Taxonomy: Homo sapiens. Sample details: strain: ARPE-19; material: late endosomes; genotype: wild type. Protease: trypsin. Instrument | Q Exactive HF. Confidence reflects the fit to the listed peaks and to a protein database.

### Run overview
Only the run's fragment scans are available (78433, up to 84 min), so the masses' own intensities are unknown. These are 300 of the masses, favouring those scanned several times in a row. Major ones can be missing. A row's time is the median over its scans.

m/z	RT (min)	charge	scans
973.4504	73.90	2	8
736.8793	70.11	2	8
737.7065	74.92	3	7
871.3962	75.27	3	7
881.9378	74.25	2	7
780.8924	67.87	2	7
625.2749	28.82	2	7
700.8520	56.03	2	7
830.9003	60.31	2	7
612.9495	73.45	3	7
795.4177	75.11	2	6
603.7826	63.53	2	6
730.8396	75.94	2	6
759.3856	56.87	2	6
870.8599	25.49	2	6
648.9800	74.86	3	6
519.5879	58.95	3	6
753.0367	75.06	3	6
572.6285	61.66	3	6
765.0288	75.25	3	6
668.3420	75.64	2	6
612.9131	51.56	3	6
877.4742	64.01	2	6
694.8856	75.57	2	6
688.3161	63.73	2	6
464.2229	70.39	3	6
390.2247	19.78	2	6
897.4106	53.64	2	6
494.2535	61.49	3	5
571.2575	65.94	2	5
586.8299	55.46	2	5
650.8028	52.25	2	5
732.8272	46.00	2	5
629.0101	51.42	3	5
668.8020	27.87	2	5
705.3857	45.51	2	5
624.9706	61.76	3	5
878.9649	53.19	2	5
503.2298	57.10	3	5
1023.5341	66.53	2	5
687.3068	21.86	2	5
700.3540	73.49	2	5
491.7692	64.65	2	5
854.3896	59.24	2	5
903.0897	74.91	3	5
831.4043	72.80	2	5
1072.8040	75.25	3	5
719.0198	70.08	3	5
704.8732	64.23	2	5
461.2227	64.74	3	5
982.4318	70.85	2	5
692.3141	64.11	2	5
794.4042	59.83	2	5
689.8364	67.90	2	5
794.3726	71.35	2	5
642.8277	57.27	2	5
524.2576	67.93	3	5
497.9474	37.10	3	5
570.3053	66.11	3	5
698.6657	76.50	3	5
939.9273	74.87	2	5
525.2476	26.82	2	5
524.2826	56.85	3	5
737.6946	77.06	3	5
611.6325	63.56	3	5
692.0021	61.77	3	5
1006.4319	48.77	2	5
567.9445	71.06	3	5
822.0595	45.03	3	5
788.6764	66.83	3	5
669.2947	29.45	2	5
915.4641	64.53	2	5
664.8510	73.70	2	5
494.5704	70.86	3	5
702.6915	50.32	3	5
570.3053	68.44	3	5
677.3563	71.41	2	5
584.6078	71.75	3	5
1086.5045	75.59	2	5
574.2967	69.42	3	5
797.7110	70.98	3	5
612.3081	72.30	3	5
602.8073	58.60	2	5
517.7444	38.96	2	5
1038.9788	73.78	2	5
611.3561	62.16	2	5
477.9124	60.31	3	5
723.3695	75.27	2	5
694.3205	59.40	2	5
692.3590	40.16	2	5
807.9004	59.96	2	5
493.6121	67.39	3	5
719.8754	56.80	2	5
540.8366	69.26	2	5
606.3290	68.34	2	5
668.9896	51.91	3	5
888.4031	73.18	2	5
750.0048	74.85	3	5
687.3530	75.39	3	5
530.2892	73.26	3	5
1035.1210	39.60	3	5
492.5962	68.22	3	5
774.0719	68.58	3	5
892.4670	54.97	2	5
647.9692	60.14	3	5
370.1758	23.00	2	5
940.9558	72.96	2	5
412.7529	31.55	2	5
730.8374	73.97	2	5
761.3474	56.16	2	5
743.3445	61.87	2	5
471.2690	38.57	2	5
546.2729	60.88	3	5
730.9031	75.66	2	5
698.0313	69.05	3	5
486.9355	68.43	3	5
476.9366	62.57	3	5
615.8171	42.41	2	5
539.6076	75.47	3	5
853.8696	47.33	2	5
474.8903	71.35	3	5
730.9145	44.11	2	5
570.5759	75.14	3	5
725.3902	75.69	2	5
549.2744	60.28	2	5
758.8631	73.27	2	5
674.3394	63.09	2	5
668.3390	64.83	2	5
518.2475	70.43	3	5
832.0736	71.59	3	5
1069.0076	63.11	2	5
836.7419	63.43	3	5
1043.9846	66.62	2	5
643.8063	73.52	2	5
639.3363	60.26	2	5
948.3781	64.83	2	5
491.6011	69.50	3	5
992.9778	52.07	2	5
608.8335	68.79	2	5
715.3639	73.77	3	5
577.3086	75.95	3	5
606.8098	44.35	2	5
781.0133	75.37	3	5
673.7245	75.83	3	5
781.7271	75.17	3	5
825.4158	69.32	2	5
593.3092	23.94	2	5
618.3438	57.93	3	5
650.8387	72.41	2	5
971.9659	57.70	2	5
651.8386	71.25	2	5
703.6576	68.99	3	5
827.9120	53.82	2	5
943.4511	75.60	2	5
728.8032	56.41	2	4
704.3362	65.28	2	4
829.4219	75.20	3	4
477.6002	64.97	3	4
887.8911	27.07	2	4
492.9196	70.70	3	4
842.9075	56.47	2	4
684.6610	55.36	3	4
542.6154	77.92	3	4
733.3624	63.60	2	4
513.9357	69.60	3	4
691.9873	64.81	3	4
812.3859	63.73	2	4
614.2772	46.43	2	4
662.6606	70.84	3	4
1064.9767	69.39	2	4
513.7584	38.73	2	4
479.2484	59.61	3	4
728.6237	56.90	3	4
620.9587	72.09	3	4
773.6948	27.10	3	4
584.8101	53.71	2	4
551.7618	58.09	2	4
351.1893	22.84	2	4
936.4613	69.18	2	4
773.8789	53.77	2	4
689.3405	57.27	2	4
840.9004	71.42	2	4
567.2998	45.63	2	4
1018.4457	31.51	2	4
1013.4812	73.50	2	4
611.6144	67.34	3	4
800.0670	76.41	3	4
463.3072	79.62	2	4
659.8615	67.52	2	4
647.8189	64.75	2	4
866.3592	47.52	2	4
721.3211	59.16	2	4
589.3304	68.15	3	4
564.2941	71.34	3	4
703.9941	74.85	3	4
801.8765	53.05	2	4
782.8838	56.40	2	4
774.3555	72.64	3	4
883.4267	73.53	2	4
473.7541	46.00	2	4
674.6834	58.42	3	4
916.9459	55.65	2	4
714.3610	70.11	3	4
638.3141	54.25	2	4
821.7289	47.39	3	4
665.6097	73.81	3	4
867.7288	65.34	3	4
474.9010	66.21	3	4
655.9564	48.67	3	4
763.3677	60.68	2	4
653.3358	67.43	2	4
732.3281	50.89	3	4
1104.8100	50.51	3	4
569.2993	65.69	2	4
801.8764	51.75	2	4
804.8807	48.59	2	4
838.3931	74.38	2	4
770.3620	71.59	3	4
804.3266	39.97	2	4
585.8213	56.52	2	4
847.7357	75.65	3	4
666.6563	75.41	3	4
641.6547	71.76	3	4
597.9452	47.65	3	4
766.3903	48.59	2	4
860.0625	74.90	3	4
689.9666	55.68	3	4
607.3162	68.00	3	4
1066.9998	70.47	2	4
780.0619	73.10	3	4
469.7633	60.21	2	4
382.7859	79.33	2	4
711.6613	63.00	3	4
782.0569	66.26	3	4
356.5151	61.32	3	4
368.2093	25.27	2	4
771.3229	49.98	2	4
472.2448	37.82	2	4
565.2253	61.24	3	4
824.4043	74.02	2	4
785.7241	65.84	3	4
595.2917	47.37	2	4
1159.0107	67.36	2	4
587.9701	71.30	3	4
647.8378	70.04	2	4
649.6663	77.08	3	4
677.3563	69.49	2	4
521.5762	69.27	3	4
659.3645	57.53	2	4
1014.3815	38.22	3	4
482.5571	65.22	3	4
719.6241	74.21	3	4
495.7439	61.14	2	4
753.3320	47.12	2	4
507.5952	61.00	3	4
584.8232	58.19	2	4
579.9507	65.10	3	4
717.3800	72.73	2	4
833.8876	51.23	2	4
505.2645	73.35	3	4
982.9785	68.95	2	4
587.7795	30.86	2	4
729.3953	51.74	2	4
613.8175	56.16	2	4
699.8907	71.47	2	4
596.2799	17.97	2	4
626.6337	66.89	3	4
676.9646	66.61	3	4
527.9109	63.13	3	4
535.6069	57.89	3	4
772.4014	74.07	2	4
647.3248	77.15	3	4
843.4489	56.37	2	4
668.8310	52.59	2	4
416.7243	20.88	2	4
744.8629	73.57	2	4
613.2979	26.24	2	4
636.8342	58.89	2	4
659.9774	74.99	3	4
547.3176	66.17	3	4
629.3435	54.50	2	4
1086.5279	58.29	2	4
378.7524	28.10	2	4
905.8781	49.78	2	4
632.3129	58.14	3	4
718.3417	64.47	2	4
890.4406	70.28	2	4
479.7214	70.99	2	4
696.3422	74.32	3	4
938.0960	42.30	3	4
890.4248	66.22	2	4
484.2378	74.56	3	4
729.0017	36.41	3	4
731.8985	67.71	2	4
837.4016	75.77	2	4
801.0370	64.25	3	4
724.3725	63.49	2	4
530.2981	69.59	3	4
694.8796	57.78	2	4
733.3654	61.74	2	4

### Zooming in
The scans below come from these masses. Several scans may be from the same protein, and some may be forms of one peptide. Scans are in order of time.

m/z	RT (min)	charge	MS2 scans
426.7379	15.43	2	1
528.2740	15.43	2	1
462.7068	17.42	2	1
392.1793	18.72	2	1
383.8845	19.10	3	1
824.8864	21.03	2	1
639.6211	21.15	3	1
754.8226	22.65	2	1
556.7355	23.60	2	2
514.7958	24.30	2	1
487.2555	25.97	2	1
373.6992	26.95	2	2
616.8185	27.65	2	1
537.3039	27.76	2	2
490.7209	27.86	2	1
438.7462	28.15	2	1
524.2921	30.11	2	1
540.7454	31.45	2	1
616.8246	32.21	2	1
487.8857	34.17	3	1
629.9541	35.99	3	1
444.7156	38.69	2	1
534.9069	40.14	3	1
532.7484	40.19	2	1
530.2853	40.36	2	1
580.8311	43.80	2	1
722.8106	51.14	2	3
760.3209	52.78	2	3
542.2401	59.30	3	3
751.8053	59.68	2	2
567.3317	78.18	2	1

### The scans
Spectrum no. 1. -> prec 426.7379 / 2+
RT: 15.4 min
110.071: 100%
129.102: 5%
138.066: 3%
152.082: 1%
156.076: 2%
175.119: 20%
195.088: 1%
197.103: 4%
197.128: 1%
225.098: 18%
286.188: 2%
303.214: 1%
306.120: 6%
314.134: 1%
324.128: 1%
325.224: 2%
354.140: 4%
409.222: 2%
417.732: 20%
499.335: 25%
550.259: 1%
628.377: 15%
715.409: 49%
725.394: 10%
Assigned peaks:
| m/z | ion |
|---|---|
| 110.071 | H immonium |
| 175.119 | y1 |
| 197.103 | a2 |
| 197.128 | internal PV |
| 225.098 | b2 |
| 286.188 | y2-NH3 |
| 303.214 | y2 |
| 314.134 | internal SEP |
| 325.224 | internal PVK |
| 354.140 | b3 |
| 417.732 | parent-H2O++ |
| 499.335 | y4 |
| 550.259 | b5 |
| 628.377 | y5 |
| 715.409 | y6 |
Top hit: HSEPVKR [high, 99%]
From: DnaJ homolog subfamily C member 13 (DNAJC13, O75165)

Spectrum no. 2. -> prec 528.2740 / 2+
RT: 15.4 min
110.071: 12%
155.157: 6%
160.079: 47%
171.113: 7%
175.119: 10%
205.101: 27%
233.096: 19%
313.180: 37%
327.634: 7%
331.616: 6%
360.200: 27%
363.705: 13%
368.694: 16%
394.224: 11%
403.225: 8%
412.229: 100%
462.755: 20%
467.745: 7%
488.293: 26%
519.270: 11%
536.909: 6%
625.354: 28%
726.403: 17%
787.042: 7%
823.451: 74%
Assigned peaks:
| m/z | ion |
|---|---|
| 110.071 | H immonium |
| 175.119 | y1 |
| 205.101 | a2 |
| 233.096 | b2 |
| 313.180 | y5++ |
| 360.200 | y3 |
| 363.705 | y6++ |
| 403.225 | y7-H2O++ |
| 412.229 | y7++ |
| 462.755 | y8++ |
| 488.293 | y4 |
| 519.270 | parent-H2O++ |
| 625.354 | y5 |
| 726.403 | y6 |
| 823.451 | y7 |
Top hit: MTPTHKGQR [high, 99%]
From: DnaJ homolog subfamily C member 13 (DNAJC13, O75165)

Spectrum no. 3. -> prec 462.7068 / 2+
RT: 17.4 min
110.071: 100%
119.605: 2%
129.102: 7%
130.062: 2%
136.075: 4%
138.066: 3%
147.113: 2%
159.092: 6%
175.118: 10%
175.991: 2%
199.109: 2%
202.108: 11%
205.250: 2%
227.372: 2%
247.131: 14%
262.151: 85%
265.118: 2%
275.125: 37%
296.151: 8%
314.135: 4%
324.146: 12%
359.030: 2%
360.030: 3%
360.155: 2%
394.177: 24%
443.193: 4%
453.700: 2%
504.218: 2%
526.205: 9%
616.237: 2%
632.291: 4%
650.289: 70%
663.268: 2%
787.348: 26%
Assigned peaks:
| m/z | ion |
|---|---|
| 110.071 | H immonium |
| 159.092 | W immonium |
| 175.118 | y1 |
| 247.131 | a2 |
| 262.151 | y2 |
| 275.125 | b2 |
| 296.151 | internal HW-CO |
| 324.146 | internal HW |
| 360.155 | y3-NH3 |
| 394.177 | y6++ |
| 443.193 | b3-H2O |
| 453.700 | parent-H2O++ |
| 526.205 | internal HWSD |
| 650.289 | y5 |
| 663.268 | b5 |
| 787.348 | y6 |
Top hit: HHWSDSR [fairly high, 95%]
From: DnaJ homolog subfamily C member 13 (DNAJC13, O75165)

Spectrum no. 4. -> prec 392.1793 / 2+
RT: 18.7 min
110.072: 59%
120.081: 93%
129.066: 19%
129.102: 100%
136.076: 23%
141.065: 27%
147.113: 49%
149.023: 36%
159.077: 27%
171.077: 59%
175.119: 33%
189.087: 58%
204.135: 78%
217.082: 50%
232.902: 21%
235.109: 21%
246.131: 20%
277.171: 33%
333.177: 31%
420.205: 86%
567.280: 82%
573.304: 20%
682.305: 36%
Assigned peaks:
| m/z | ion |
|---|---|
| 120.081 | F immonium |
| 129.102 | y1-H2O |
| 147.113 | y1 |
| 189.087 | a2 |
| 204.135 | y2 |
| 217.082 | b2 |
| 235.109 | internal FS |
| 333.177 | y3 |
| 420.205 | y4 |
| 567.280 | y5 |
| 682.305 | y6 |
Top hit: TDFSEGK [high, 99%]
From: DnaJ homolog subfamily C member 13 (DNAJC13, O75165)

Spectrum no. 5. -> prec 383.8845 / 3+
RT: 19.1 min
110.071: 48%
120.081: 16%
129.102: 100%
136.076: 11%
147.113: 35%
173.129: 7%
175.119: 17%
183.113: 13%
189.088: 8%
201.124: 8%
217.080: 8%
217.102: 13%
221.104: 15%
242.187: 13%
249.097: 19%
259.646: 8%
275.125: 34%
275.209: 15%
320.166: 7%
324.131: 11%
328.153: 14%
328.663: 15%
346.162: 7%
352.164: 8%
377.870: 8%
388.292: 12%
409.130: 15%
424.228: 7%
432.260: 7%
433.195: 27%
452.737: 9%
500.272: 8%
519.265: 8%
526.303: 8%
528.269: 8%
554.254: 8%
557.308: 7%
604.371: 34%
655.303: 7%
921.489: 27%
Assigned peaks:
| m/z | ion |
|---|---|
| 110.071 | H immonium |
| 129.102 | y1-H2O |
| 147.113 | y1 |
| 217.102 | b4++ |
| 275.125 | b2 |
| 275.209 | y2 |
| 328.153 | b3-H2O |
| 346.162 | b3 |
| 388.292 | y3 |
| 433.195 | b4 |
| 528.269 | b5-H2O |
| 604.371 | y5 |
Top hit: HHASISELKK [high, 99%]
From: Protein 4.1 (EPB41, P11171)

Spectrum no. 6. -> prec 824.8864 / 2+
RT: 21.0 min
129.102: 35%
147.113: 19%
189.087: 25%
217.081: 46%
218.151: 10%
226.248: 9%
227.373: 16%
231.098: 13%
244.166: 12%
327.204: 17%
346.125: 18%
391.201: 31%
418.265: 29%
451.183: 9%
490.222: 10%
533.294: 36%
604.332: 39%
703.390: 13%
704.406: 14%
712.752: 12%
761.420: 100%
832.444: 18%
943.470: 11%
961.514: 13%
Assigned peaks:
| m/z | ion |
|---|---|
| 129.102 | y1-H2O |
| 147.113 | y1 |
| 189.087 | a2 |
| 217.081 | b2 |
| 218.151 | y2 |
| 231.098 | internal ET |
| 346.125 | b3 |
| 418.265 | y4 |
| 533.294 | y5 |
| 604.332 | y6 |
| 832.444 | y8 |
| 943.470 | y9-NH3 |
Top hit: SEETNQQEVAN[Deamidated]SLAK [high, 98%]
From: DnaJ homolog subfamily C member 13 (DNAJC13, O75165)

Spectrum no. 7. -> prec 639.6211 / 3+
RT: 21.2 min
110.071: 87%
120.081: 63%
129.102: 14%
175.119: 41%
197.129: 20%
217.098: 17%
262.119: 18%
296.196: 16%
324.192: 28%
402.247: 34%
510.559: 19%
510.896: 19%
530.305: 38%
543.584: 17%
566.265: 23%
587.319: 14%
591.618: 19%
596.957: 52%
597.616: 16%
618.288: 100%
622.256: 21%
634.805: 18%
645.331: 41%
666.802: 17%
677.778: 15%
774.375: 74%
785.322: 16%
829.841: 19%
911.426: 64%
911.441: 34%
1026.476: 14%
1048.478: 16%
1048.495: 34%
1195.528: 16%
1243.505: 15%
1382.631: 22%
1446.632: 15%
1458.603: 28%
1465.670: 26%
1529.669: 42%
Assigned peaks:
| m/z | ion |
|---|---|
| 110.071 | H immonium |
| 175.119 | y1 |
| 197.129 | a2 |
| 296.196 | a3 |
| 324.192 | b3 |
| 402.247 | y3 |
| 530.305 | y4 |
| 618.288 | parent-CH4SO+++ |
| 645.331 | y5 |
| 666.802 | y10++ |
| 774.375 | y6 |
| 911.426 | y7 |
| 1048.495 | y8 |
| 1195.528 | y9 |
| 1382.631 | y11-CH4SO |
| 1446.632 | y11 |
| 1529.669 | y12-CH4SO |
Top hit: [Gln->pyro-Glu]-QLVM[Oxidation]NHM[Oxidation]HHEDQQVR [high, 99%]
From: V-type proton ATPase subunit H (ATP6V1H, Q9UI12)

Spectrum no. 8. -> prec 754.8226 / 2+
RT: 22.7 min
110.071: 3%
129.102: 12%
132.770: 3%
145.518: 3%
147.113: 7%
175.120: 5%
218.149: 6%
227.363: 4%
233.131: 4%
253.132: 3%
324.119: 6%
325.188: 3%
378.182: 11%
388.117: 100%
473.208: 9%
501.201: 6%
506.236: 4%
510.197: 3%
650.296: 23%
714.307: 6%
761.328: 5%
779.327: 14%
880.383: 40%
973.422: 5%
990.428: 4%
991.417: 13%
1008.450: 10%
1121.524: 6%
Assigned peaks:
| m/z | ion |
|---|---|
| 129.102 | y1-H2O |
| 147.113 | y1 |
| 218.149 | y2 |
| 324.119 | b3-CH4SO |
| 378.182 | y3 |
| 388.117 | b3 |
| 473.208 | a4 |
| 501.201 | b4 |
| 506.236 | y4 |
| 650.296 | y6 |
| 761.328 | y7-H2O |
| 779.327 | y7 |
| 880.383 | y8 |
| 990.428 | y9-H2O |
| 991.417 | y9-NH3 |
| 1008.450 | y9 |
| 1121.524 | y10 |
Top hit: [Gln->pyro-Glu]-QEM[Oxidation]LQTEGSQC[Carbamidomethyl]AK [high, 99%]
From: V-type proton ATPase subunit H (ATP6V1H, Q9UI12)

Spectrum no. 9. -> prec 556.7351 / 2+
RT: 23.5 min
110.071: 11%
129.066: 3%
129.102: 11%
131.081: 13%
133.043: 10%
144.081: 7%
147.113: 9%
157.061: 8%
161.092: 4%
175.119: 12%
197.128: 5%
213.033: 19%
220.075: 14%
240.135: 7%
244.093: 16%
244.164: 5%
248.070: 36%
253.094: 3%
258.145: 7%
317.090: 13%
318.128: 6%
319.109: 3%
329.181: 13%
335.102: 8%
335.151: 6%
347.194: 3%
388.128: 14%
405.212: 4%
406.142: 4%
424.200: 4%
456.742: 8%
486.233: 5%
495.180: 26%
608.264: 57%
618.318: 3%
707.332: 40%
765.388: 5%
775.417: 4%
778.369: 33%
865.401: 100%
Assigned peaks:
| m/z | ion |
|---|---|
| 133.043 | C(cam) immonium |
| 175.119 | y1 |
| 220.075 | a2 |
| 240.135 | internal SAV-H2O |
| 248.070 | b2 |
| 258.145 | internal SAV |
| 317.090 | b3-H2O |
| 319.109 | internal C[Carbamidomethyl]SA |
| 335.102 | b3 |
| 335.151 | y2 |
| 388.128 | b4-H2O |
| 406.142 | b4 |
| 424.200 | y7-H2O++ |
| 495.180 | y3 |
| 608.264 | y4 |
| 707.332 | y5 |
| 778.369 | y6 |
| 865.401 | y7 |
Top hit: SC[Carbamidomethyl]SAVLC[Carbamidomethyl]C[Carbamidomethyl]R [high, 99%]
From: Phospholipid-transporting ATPase IH (ATP11A, P98196)

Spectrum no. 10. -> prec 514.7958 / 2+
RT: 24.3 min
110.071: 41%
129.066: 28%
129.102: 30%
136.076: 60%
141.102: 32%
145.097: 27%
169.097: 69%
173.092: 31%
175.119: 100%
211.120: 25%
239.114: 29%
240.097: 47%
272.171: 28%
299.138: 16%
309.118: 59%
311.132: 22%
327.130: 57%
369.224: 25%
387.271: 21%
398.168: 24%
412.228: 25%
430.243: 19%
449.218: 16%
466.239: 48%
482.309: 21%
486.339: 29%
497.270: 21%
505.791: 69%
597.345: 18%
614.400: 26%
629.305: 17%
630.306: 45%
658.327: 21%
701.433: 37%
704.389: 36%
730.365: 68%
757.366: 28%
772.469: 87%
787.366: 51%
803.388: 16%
Assigned peaks:
| m/z | ion |
|---|---|
| 175.119 | y1 |
| 239.114 | b2-H2O |
| 240.097 | b2-NH3 |
| 311.132 | b3-NH3 |
| 387.271 | y3 |
| 398.168 | b4-NH3 |
| 486.339 | y4 |
| 505.791 | parent-H2O++ |
| 614.400 | y5 |
| 701.433 | y6 |
| 772.469 | y7 |
Top hit: QQASQVLVR [high, 99%]
From: Vitamin K-dependent protein S (PROS1, P07225)

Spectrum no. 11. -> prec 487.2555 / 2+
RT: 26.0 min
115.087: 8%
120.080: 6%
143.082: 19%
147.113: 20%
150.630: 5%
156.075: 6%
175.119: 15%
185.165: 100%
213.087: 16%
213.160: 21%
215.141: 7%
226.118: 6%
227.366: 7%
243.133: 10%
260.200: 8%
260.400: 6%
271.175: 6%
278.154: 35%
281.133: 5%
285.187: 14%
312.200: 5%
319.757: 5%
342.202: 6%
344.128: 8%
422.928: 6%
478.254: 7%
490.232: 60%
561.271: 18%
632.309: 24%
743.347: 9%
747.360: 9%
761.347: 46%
Assigned peaks:
| m/z | ion |
|---|---|
| 115.087 | internal AA-CO |
| 143.082 | internal AA |
| 147.113 | y1 |
| 185.165 | a2 |
| 213.087 | internal PD |
| 213.160 | b2 |
| 215.141 | internal IE-CO |
| 243.133 | internal IE |
| 278.154 | y2 |
| 342.202 | b3 |
| 344.128 | internal PDM |
| 478.254 | parent-H2O++ |
| 490.232 | y4 |
| 561.271 | y5 |
| 632.309 | y6 |
| 743.347 | y7-H2O |
| 761.347 | y7 |
Top hit: VIEAAPDMK [high, 99%]
From: DnaJ homolog subfamily C member 13 (DNAJC13, O75165)

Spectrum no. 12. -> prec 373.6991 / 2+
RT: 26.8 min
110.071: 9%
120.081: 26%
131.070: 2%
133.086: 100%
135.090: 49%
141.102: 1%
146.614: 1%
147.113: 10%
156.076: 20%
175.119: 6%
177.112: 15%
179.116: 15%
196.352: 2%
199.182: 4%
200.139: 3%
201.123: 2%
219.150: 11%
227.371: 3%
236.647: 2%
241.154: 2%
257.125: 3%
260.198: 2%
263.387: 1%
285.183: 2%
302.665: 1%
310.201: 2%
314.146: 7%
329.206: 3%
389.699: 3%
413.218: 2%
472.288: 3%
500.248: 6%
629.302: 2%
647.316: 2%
Assigned peaks:
| m/z | ion |
|---|---|
| 110.071 | H immonium |
| 120.081 | F immonium |
| 156.076 | y1 |
| 219.150 | a2 |
| 257.125 | y2 |
| 314.146 | y3 |
| 413.218 | y4 |
| 500.248 | y5 |
| 629.302 | y6-H2O |
| 647.316 | y6 |
Top hit: VFSVGTH [fairly high, 90%]
From: DnaJ homolog subfamily C member 13 (DNAJC13, O75165)

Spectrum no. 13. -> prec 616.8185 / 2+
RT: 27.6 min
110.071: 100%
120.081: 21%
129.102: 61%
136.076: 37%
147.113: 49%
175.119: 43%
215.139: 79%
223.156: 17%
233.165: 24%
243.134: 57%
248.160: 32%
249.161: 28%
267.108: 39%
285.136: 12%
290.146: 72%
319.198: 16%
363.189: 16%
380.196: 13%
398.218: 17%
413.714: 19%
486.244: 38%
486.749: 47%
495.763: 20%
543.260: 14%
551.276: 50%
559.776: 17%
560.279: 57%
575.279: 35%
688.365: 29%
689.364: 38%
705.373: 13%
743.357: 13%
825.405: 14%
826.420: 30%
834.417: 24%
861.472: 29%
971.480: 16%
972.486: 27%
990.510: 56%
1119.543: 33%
Assigned peaks:
| m/z | ion |
|---|---|
| 129.102 | y1-H2O |
| 147.113 | y1 |
| 215.139 | a2 |
| 243.134 | b2 |
| 248.160 | y2 |
| 319.198 | y3 |
| 486.749 | y9-H2O++ |
| 495.763 | y9++ |
| 551.276 | y10-H2O++ |
| 560.279 | y10++ |
| 861.472 | y8 |
| 972.486 | y9-H2O |
| 990.510 | y9 |
| 1119.543 | y10 |
Top hit: IEEGDKEIATK [fairly high, 90%]
From: DnaJ homolog subfamily C member 13 (DNAJC13, O75165)

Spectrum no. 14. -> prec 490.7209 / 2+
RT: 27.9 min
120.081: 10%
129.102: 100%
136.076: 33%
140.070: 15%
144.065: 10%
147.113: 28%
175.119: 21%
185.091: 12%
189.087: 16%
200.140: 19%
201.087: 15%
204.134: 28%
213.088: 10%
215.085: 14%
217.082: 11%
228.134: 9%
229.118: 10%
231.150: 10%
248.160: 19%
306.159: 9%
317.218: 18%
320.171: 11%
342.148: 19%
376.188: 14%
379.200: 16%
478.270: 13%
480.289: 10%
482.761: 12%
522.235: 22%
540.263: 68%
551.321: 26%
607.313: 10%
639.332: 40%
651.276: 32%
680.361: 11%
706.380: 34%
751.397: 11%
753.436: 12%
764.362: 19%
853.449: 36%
Assigned peaks:
| m/z | ion |
|---|---|
| 175.119 | y1 |
| 189.087 | a2 |
| 217.082 | b2 |
| 306.159 | y2 |
| 522.235 | y4 |
| 651.276 | y5 |
| 764.362 | y6 |
Top hit: DTLESEMR [high, 99%]
From: DnaJ homolog subfamily C member 13 (DNAJC13, O75165)
Likely co-fragmented peptide: KFVEVMTK [z=2] - y1 147.113, y2 248.160, y3 379.200, y4 478.270, y5 607.313, y6 706.380, y7 853.449

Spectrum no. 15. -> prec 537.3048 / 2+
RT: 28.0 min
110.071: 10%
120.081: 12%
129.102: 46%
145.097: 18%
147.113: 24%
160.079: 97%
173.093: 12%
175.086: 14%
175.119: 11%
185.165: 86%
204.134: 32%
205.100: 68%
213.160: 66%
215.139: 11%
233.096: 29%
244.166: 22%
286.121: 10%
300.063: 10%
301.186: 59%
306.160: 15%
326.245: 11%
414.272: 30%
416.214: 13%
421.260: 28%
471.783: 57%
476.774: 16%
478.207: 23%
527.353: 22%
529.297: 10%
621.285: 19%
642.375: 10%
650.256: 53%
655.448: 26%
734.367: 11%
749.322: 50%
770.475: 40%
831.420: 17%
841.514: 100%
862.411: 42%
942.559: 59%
Assigned peaks:
| m/z | ion |
|---|---|
| 129.102 | y1-H2O |
| 145.097 | internal TA-CO |
| 147.113 | y1 |
| 173.093 | internal TA |
| 205.100 | a2 |
| 233.096 | b2 |
| 244.166 | y2 |
| 286.121 | b3-H2O |
| 301.186 | y3 |
| 414.272 | y4 |
| 416.214 | internal TADK |
| 421.260 | y8++ |
| 471.783 | y9++ |
| 527.353 | y5 |
| 655.448 | y6 |
| 770.475 | y7 |
| 841.514 | y8 |
| 942.559 | y9 |
Top hit: MTADKLIGPK [high, 99%]
From: DnaJ homolog subfamily C member 13 (DNAJC13, O75165)

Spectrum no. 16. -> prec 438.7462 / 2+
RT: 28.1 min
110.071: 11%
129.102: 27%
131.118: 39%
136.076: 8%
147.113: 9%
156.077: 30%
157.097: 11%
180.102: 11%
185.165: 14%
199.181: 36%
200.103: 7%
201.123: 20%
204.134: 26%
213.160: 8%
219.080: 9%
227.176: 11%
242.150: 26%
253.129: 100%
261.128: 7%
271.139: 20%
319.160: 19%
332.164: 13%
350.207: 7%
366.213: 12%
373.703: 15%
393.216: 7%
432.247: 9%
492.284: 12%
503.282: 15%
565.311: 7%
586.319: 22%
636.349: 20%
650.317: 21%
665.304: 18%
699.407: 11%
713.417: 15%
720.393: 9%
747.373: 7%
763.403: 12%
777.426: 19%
Assigned peaks:
| m/z | ion |
|---|---|
| 129.102 | a2 |
| 147.113 | y1 |
| 157.097 | b2 |
| 393.216 | y3 |
| 492.284 | y4 |
| 713.417 | y7-CH4SO |
| 720.393 | y6 |
| 777.426 | y7 |
Top hit: VGDIVM[Oxidation]VK [fairly high, 90%]
From: Phospholipid-transporting ATPase IH (ATP11A, P98196)

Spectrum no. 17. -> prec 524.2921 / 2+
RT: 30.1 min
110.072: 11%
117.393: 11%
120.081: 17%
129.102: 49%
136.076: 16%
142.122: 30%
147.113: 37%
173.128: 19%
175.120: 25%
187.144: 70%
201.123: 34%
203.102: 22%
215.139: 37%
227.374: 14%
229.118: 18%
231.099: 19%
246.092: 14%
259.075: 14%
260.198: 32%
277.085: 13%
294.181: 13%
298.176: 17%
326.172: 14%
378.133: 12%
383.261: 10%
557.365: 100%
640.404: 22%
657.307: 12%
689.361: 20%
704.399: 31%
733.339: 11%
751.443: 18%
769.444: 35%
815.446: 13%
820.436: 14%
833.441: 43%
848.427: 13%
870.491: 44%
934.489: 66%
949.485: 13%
Assigned peaks:
| m/z | ion |
|---|---|
| 129.102 | y1-H2O |
| 147.113 | y1 |
| 173.128 | internal SI-CO |
| 187.144 | a2 |
| 201.123 | internal SI |
| 203.102 | internal TE-CO |
| 215.139 | b2 |
| 231.099 | internal TE |
| 259.075 | internal EM[Oxidation]-H2O |
| 260.198 | y2 |
| 277.085 | internal EM[Oxidation] |
| 298.176 | internal PSI |
| 326.172 | b3-H2O |
| 378.133 | internal TEM[Oxidation] |
| 557.365 | y5 |
| 640.404 | y6-CH4SO |
| 704.399 | y6 |
| 769.444 | y7-CH4SO |
| 833.441 | y7 |
| 870.491 | y8-CH4SO |
| 934.489 | y8 |
Top hit: ITEM[Oxidation]PSIIK [high, 99%]
From: DnaJ homolog subfamily C member 13 (DNAJC13, O75165)

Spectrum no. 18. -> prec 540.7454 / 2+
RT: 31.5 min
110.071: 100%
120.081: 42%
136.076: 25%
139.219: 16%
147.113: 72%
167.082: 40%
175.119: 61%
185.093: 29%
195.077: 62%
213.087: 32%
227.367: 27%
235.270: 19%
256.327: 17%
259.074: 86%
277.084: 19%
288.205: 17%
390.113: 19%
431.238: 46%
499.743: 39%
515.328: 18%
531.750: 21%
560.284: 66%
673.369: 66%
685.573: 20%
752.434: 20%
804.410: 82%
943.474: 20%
Assigned peaks:
| m/z | ion |
|---|---|
| 110.071 | H immonium |
| 120.081 | F immonium |
| 147.113 | y1 |
| 213.087 | b2-CH4SO |
| 259.074 | b2-H2O |
| 277.084 | b2 |
| 390.113 | b3-H2O |
| 431.238 | y3 |
| 560.284 | y4 |
| 673.369 | y5 |
| 804.410 | y6 |
Top hit: EM[Oxidation]MLEHFK [high, 99%]
From: DnaJ homolog subfamily C member 13 (DNAJC13, O75165)

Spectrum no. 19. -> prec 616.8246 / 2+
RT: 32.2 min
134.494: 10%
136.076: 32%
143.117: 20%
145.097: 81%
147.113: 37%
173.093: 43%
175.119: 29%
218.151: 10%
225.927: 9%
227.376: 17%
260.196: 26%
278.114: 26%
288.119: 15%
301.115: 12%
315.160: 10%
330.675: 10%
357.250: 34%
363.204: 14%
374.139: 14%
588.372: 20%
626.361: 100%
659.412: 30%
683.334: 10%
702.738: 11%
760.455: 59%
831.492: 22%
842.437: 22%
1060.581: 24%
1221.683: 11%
Assigned peaks:
| m/z | ion |
|---|---|
| 145.097 | a2 |
| 147.113 | y1 |
| 173.093 | b2 |
| 260.196 | y2 |
| 288.119 | b3 |
| 301.115 | internal ADN |
| 588.372 | y5 |
| 659.412 | y6 |
| 760.455 | y7 |
| 831.492 | y8 |
| 1060.581 | y10 |
Top hit: TADNATATNLLK [high, 99%]
From: DnaJ homolog subfamily C member 13 (DNAJC13, O75165)

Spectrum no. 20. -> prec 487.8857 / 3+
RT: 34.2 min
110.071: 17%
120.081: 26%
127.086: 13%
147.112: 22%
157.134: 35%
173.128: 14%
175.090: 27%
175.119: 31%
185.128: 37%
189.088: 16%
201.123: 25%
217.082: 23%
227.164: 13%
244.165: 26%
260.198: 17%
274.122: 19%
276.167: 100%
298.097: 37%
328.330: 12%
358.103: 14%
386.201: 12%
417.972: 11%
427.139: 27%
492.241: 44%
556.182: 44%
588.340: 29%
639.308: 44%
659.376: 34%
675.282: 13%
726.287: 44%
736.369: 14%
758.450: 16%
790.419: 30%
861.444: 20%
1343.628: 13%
Assigned peaks:
| m/z | ion |
|---|---|
| 110.071 | H immonium |
| 120.081 | F immonium |
| 175.119 | y1 |
| 189.088 | internal TD-CO |
| 217.082 | internal TD |
| 276.167 | y2 |
| 298.097 | b2 |
| 427.139 | b3 |
| 492.241 | y4 |
| 556.182 | b4 |
| 639.308 | y5 |
| 726.287 | b6 |
| 736.369 | y6 |
Top hit: C[Carbamidomethyl]HEEIGPFTDTR [high, 99%]
From: DnaJ homolog subfamily C member 13 (DNAJC13, O75165)

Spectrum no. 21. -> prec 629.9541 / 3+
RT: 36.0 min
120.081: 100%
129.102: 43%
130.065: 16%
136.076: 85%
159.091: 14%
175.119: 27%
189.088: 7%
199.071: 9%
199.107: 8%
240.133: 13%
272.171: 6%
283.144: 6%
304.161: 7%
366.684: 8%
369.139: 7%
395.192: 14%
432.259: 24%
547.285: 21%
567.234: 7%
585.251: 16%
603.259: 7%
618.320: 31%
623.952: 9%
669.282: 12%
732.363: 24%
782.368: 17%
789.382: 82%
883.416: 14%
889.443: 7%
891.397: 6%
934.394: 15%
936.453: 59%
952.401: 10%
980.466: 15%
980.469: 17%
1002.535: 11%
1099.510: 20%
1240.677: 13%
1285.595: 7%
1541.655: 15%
Assigned peaks:
| m/z | ion |
|---|---|
| 120.081 | F immonium |
| 136.076 | Y immonium |
| 159.091 | W immonium |
| 175.119 | y1 |
| 189.088 | a2 |
| 199.071 | b2-H2O |
| 304.161 | y2 |
| 366.684 | y6++ |
| 395.192 | y7++ |
| 432.259 | y3 |
| 547.285 | y4 |
| 585.251 | b5-H2O |
| 603.259 | b5 |
| 618.320 | y5 |
| 623.952 | parent-H2O+++ |
| 732.363 | y6 |
| 789.382 | y7 |
| 934.394 | b7-H2O |
| 936.453 | y8 |
| 952.401 | b7 |
| 1099.510 | y9 |
| 1285.595 | y10 |
Top hit: ESEKEWYFGNADKER [high, 99%]
From: DnaJ homolog subfamily C member 13 (DNAJC13, O75165)

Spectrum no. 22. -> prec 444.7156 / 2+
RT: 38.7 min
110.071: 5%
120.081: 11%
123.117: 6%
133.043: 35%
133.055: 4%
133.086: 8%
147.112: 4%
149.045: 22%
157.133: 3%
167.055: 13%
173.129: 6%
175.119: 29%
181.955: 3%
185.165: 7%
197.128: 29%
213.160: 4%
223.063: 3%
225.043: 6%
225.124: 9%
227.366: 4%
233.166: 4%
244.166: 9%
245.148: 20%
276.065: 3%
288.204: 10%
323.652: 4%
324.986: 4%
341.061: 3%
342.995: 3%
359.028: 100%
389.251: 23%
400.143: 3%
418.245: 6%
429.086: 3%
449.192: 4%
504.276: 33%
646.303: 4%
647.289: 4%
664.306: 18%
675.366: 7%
Assigned peaks:
| m/z | ion |
|---|---|
| 133.043 | C(cam) immonium |
| 175.119 | y1 |
| 197.128 | a2 |
| 225.124 | b2 |
| 288.204 | y2 |
| 323.652 | y5-H2O++ |
| 389.251 | y3 |
| 504.276 | y4 |
| 646.303 | y5-H2O |
| 664.306 | y5 |
Top hit: [Gln->pyro-Glu]-QLC[Carbamidomethyl]DTLR [high, 99%]
From: DnaJ homolog subfamily C member 13 (DNAJC13, O75165)

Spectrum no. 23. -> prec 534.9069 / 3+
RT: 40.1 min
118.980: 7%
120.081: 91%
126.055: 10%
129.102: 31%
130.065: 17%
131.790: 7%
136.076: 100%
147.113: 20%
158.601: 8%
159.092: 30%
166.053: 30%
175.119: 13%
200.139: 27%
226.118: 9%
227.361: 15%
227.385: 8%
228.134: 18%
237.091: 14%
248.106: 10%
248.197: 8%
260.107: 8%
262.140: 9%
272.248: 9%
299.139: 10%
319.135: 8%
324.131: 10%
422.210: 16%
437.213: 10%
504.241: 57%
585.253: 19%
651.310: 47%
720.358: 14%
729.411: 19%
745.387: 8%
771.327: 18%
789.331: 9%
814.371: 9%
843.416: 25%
Compared with scan 21, the neutral mass is about 285.14 Da lighter. Moved by the same mass: that scan's y3 to 147.113 (y1 here), y4 to 262.140 (y2 here), y7 to 504.241 (y5 here), y8 to 651.310 (y6 here), y9 to 814.371 (y7 here).
Assigned peaks:
| m/z | ion |
|---|---|
| 120.081 | F immonium |
| 129.102 | y1-H2O |
| 136.076 | Y immonium |
| 147.113 | y1 |
| 159.092 | W immonium |
| 262.140 | y2 |
| 504.241 | y5 |
| 585.253 | b5-H2O |
| 651.310 | y6 |
| 771.327 | b6-H2O |
| 789.331 | b6 |
| 814.371 | y7 |
Top hit: ESEKEWYFGNADK [fairly high, 90%]
From: DnaJ homolog subfamily C member 13 (DNAJC13, O75165)

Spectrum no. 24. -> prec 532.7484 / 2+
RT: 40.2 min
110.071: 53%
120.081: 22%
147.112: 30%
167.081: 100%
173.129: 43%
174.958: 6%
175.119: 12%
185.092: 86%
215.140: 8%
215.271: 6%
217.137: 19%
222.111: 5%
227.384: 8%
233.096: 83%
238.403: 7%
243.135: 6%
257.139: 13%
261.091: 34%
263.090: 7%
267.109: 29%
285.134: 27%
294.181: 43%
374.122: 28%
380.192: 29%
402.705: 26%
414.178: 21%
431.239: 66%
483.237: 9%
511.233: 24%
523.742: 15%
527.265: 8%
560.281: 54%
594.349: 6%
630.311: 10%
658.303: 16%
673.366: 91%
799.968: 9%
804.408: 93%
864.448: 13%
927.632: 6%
Compared with scan 18, the neutral mass is about 15.99 Da lighter. Recurring here: that scan's y1, y3, y4, y5 and y6. Shifted by that mass: that scan's b2 to 261.091.
Assigned peaks:
| m/z | ion |
|---|---|
| 110.071 | H immonium |
| 120.081 | F immonium |
| 147.112 | y1 |
| 215.140 | internal LE-CO |
| 233.096 | a2 |
| 243.135 | internal LE |
| 257.139 | internal HF-CO |
| 261.091 | b2 |
| 263.090 | internal MM |
| 267.109 | internal EH |
| 285.134 | internal HF |
| 294.181 | y2 |
| 374.122 | b3-H2O |
| 380.192 | internal LEH |
| 402.705 | y6++ |
| 414.178 | internal EHF |
| 431.239 | y3 |
| 511.233 | internal MLEH |
| 523.742 | parent-H2O++ |
| 560.281 | y4 |
| 673.366 | y5 |
| 804.408 | y6 |
Top hit: EMMLEHFK [high, 99%]
From: DnaJ homolog subfamily C member 13 (DNAJC13, O75165)

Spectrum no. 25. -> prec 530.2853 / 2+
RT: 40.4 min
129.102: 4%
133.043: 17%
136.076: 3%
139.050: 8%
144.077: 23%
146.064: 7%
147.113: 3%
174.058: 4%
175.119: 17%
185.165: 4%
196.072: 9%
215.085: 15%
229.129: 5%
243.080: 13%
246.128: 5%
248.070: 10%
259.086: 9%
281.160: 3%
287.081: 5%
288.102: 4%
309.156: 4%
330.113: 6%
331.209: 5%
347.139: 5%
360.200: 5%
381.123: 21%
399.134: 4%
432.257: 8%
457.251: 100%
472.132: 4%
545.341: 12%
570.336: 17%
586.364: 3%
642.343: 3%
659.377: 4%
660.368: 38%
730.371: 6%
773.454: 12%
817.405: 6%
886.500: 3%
Assigned peaks:
| m/z | ion |
|---|---|
| 129.102 | y1-H2O |
| 146.064 | a1 |
| 147.113 | y1 |
| 174.058 | b1 |
| 288.102 | b2 |
| 659.377 | y5 |
| 886.500 | y7 |
Top hit: [Acetyl]-MNIIRENK [fairly high, 90%]
From: DnaJ homolog subfamily C member 13 (DNAJC13, O75165)

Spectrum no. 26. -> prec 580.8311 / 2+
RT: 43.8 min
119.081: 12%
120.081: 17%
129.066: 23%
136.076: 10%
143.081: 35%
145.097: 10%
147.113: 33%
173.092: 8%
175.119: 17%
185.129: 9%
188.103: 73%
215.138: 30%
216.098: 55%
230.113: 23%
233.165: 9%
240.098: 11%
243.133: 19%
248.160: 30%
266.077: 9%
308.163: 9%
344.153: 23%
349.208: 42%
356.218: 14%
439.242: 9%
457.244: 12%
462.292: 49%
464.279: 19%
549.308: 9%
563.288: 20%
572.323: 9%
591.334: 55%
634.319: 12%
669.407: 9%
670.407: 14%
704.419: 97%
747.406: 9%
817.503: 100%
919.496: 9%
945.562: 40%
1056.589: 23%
Assigned peaks:
| m/z | ion |
|---|---|
| 147.113 | y1 |
| 188.103 | a2 |
| 215.138 | internal LT |
| 216.098 | b2 |
| 230.113 | internal TQ |
| 243.133 | internal LE |
| 248.160 | y2 |
| 344.153 | b3 |
| 349.208 | y3 |
| 356.218 | internal LLE |
| 457.244 | b4 |
| 462.292 | y4 |
| 464.279 | y8-H2O++ |
| 591.334 | y5 |
| 704.419 | y6 |
| 817.503 | y7 |
| 945.562 | y8 |
Top hit: NTQLLELTTK [high, 99%]
From: Phospholipid-transporting ATPase IH (ATP11A, P98196)

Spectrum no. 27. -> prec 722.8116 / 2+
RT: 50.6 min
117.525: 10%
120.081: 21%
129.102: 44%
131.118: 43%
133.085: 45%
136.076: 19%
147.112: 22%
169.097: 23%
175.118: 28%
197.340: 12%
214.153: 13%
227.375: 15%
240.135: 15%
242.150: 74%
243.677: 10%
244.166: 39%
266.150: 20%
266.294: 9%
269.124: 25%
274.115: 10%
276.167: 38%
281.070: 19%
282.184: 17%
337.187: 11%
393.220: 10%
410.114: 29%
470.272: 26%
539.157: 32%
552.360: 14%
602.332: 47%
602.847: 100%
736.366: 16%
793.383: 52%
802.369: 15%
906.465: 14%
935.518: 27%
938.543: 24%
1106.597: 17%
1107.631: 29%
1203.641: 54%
Compared with scan 20, the neutral mass is about 17.03 Da lighter. Recurring here: scan 20's y1, y2 and y6. Moved by the same mass: scan 20's b2 to 281.070, b3 to 410.114, b4 to 539.157.
Assigned peaks:
| m/z | ion |
|---|---|
| 120.081 | F immonium |
| 175.118 | y1 |
| 276.167 | y2 |
| 281.070 | b2 |
| 410.114 | b3 |
| 539.157 | b4 |
| 736.366 | y6 |
| 793.383 | y7 |
| 906.465 | y8 |
Top hit: C[Pyro-carbamidomethyl]HEEIGPFTDTR [medium, 75%]
From: DnaJ homolog subfamily C member 13 (DNAJC13, O75165), if the peptide is right

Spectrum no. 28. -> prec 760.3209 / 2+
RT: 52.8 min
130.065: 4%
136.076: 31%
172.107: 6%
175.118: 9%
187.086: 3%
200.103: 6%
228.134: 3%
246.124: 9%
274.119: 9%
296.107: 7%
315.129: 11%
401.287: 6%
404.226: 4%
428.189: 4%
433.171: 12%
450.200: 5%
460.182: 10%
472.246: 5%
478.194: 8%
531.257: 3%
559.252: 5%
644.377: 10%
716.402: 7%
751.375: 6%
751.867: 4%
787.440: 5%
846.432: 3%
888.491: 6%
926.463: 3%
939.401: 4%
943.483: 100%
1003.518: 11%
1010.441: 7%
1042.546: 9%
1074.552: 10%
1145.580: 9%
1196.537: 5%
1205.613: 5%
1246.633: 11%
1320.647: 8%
Assigned peaks:
| m/z | ion |
|---|---|
| 136.076 | Y immonium |
| 175.118 | y1 |
| 296.107 | a2 |
| 939.401 | y7 |
| 1010.441 | y8 |
| 1196.537 | y10 |
Top hit: C[Carbamidomethyl]YSVAAQFEEC[Carbamidomethyl]R [fairly high, 90%]
From: DnaJ homolog subfamily C member 13 (DNAJC13, O75165)
Likely co-fragmented peptide: QADYVPSDQDLLR [z=2] - b2 200.103, b3 315.129, y3 401.287, b4 478.194, y5 644.377, y7 846.432, y8 943.483, y9 1042.546, y10 1205.613, y11 1320.647

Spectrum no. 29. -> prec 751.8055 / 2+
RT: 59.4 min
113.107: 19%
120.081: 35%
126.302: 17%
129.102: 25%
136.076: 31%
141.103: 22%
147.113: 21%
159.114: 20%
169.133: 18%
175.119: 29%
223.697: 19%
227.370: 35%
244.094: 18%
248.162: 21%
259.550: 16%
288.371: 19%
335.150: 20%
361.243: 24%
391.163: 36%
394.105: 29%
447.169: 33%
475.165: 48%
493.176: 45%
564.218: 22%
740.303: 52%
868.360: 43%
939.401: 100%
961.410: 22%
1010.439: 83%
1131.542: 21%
Relative to scan 28, the neutral mass is about 17.03 Da lighter. Shared peaks include scan 28's y1, y7 and y8.
Assigned peaks:
| m/z | ion |
|---|---|
| 120.081 | F immonium |
| 136.076 | Y immonium |
| 175.119 | y1 |
| 335.150 | y2 |
| 394.105 | b3 |
| 447.169 | y3-NH3 |
| 475.165 | b4-H2O |
| 493.176 | b4 |
| 564.218 | b5 |
| 740.303 | y5 |
| 868.360 | y6 |
| 939.401 | y7 |
| 1010.439 | y8 |
Top hit: C[Pyro-carbamidomethyl]YSVAAQFEEC[Carbamidomethyl]R [medium, 70%]
From: DnaJ homolog subfamily C member 13 (DNAJC13, O75165), if the peptide is right

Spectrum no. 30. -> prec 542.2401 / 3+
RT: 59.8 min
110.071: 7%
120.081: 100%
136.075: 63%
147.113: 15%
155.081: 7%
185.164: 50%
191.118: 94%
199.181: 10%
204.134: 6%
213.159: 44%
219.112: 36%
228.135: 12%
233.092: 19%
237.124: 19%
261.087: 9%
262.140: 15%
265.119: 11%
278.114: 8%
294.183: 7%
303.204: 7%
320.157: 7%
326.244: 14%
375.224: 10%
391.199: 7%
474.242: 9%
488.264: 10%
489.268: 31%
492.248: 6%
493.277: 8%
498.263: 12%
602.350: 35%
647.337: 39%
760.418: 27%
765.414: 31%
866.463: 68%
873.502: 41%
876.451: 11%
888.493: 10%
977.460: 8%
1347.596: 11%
Assigned peaks:
| m/z | ion |
|---|---|
| 110.071 | H immonium |
| 120.081 | F immonium |
| 136.075 | Y immonium |
| 147.113 | y1 |
| 261.087 | b2-NH3 |
| 278.114 | b2 |
| 294.183 | y2 |
| 488.264 | y4 |
| 977.460 | y8 |
| 1347.596 | y12 |
Top hit: YNPGSESEC[Carbamidomethyl]IGHFK [fairly high, 90%]
From: DnaJ homolog subfamily C member 13 (DNAJC13, O75165)
Likely co-fragmented peptide: AFTYINLDK [z=2] - b2 219.112, y2 262.140, y3 375.224, y4 489.268, y5 602.350, y6 765.414, y7 866.463

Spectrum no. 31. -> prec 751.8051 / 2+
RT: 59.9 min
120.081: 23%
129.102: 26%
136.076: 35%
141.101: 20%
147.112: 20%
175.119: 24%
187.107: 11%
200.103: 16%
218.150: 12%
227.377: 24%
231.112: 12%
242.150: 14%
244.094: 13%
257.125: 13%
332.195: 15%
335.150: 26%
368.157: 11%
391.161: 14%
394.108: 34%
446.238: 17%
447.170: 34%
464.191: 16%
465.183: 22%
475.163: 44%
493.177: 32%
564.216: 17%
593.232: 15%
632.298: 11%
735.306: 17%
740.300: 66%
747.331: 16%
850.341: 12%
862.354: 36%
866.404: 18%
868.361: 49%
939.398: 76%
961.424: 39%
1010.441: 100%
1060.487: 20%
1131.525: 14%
Against scan 28, the neutral mass is about 17.03 Da lighter. Recurring here: scan 28's y1, y7 and y8.
Assigned peaks:
| m/z | ion |
|---|---|
| 120.081 | F immonium |
| 136.076 | Y immonium |
| 175.119 | y1 |
| 187.107 | internal SV |
| 200.103 | internal AQ |
| 242.150 | internal VAA |
| 335.150 | y2 |
| 394.108 | b3 |
| 447.170 | y3-NH3 |
| 464.191 | y3 |
| 465.183 | a4 |
| 475.163 | b4-H2O |
| 493.177 | b4 |
| 564.216 | b5 |
| 593.232 | y4 |
| 740.300 | y5 |
| 850.341 | y6-H2O |
| 868.361 | y6 |
| 939.398 | y7 |
| 1010.441 | y8 |
Top hit: C[Pyro-carbamidomethyl]YSVAAQFEEC[Carbamidomethyl]R [medium, 70%]
From: DnaJ homolog subfamily C member 13 (DNAJC13, O75165), if the peptide is right

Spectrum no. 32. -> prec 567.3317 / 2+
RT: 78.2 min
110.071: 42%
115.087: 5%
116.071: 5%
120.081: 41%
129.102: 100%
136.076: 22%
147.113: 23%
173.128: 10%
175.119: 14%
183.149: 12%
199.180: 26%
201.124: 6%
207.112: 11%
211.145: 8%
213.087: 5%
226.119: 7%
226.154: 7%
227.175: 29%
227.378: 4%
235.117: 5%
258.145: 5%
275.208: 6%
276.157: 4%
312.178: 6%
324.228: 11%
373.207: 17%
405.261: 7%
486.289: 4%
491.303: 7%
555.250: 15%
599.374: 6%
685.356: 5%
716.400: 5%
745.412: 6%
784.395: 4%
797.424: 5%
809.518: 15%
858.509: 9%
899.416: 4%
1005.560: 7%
Assigned peaks:
| m/z | ion |
|---|---|
| 120.081 | F immonium |
| 129.102 | y1-H2O |
| 147.113 | y1 |
| 258.145 | y2-H2O |
| 276.157 | y2 |
| 373.207 | y6++ |
| 858.509 | b7 |
| 1005.560 | y8 |
Top hit: KFLENLLEK [high, 99%]
From: DnaJ homolog subfamily C member 13 (DNAJC13, O75165)

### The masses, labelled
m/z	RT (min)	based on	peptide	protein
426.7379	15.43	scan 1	HSEPVKR	DNAJC13
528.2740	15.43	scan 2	MTPTHKGQR	DNAJC13
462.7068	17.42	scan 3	HHWSDSR	DNAJC13
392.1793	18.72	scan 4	TDFSEGK	DNAJC13
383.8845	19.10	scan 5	HHASISELKK	EPB41
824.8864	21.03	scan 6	SEETNQQEVAN[Deamidated]SLAK	DNAJC13
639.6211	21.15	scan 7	[Gln->pyro-Glu]-QLVM[Oxidation]NHM[Oxidation]HHEDQQVR	ATP6V1H
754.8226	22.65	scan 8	[Gln->pyro-Glu]-QEM[Oxidation]LQTEGSQC[Carbamidomethyl]AK	ATP6V1H
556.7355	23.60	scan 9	SC[Carbamidomethyl]SAVLC[Carbamidomethyl]C[Carbamidomethyl]R	ATP11A
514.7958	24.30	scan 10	QQASQVLVR	PROS1
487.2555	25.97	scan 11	VIEAAPDMK	DNAJC13
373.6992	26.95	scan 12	VFSVGTH	DNAJC13
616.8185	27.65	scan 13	IEEGDKEIATK	DNAJC13
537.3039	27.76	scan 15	MTADKLIGPK	DNAJC13
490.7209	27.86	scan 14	DTLESEMR	DNAJC13
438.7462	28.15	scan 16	VGDIVM[Oxidation]VK	ATP11A
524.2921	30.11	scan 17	ITEM[Oxidation]PSIIK	DNAJC13
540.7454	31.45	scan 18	EM[Oxidation]MLEHFK	DNAJC13
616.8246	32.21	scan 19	TADNATATNLLK	DNAJC13
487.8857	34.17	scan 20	C[Carbamidomethyl]HEEIGPFTDTR	DNAJC13
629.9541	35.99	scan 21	ESEKEWYFGNADKER	DNAJC13
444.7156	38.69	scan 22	[Gln->pyro-Glu]-QLC[Carbamidomethyl]DTLR	DNAJC13
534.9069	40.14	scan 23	ESEKEWYFGNADK	DNAJC13
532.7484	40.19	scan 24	EMMLEHFK	DNAJC13
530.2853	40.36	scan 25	[Acetyl]-MNIIRENK	DNAJC13
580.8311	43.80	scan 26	NTQLLELTTK	ATP11A
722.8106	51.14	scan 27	C[Pyro-carbamidomethyl]HEEIGPFTDTR (uncertain)	DNAJC13, if the peptide is right
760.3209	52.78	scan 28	C[Carbamidomethyl]YSVAAQFEEC[Carbamidomethyl]R	DNAJC13
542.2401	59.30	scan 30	YNPGSESEC[Carbamidomethyl]IGHFK	DNAJC13
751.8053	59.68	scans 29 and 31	C[Pyro-carbamidomethyl]YSVAAQFEEC[Carbamidomethyl]R (uncertain)	DNAJC13, if the peptide is right
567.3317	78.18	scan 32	KFLENLLEK	DNAJC13

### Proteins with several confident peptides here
- Scans 1, 2, 3, 4, 6, 11, 12, 13, 14, 15, 17, 18, 19, 20, 21, 22, 23, 24, 25, 28, 30 and 32: 21 peptides of DnaJ homolog subfamily C member 13 (DNAJC13, O75165). These scans cover residues 1-8, 27-33, 102-108, 119-125, 247-253, 334-342, 506-514, 589-599, 642-653, 786-793, 884-895, 961-969, 971-985, 1260-1266, 1480-1491, 1494-1502, 1566-1580, 1762-1775, 1882-1891 and 1944-1951 of its 2243 residues. Scans 27, 29 and 31 may belong here too.
- Scans 7 and 8: 2 peptides of V-type proton ATPase subunit H (ATP6V1H, Q9UI12). These scans cover residues 63-75 and 435-449 of its 483 residues.
- Scans 9, 16 and 26: 3 peptides of Phospholipid-transporting ATPase IH (ATP11A, P98196). These scans cover residues 148-155, 707-716 and 790-798 of its 1134 residues.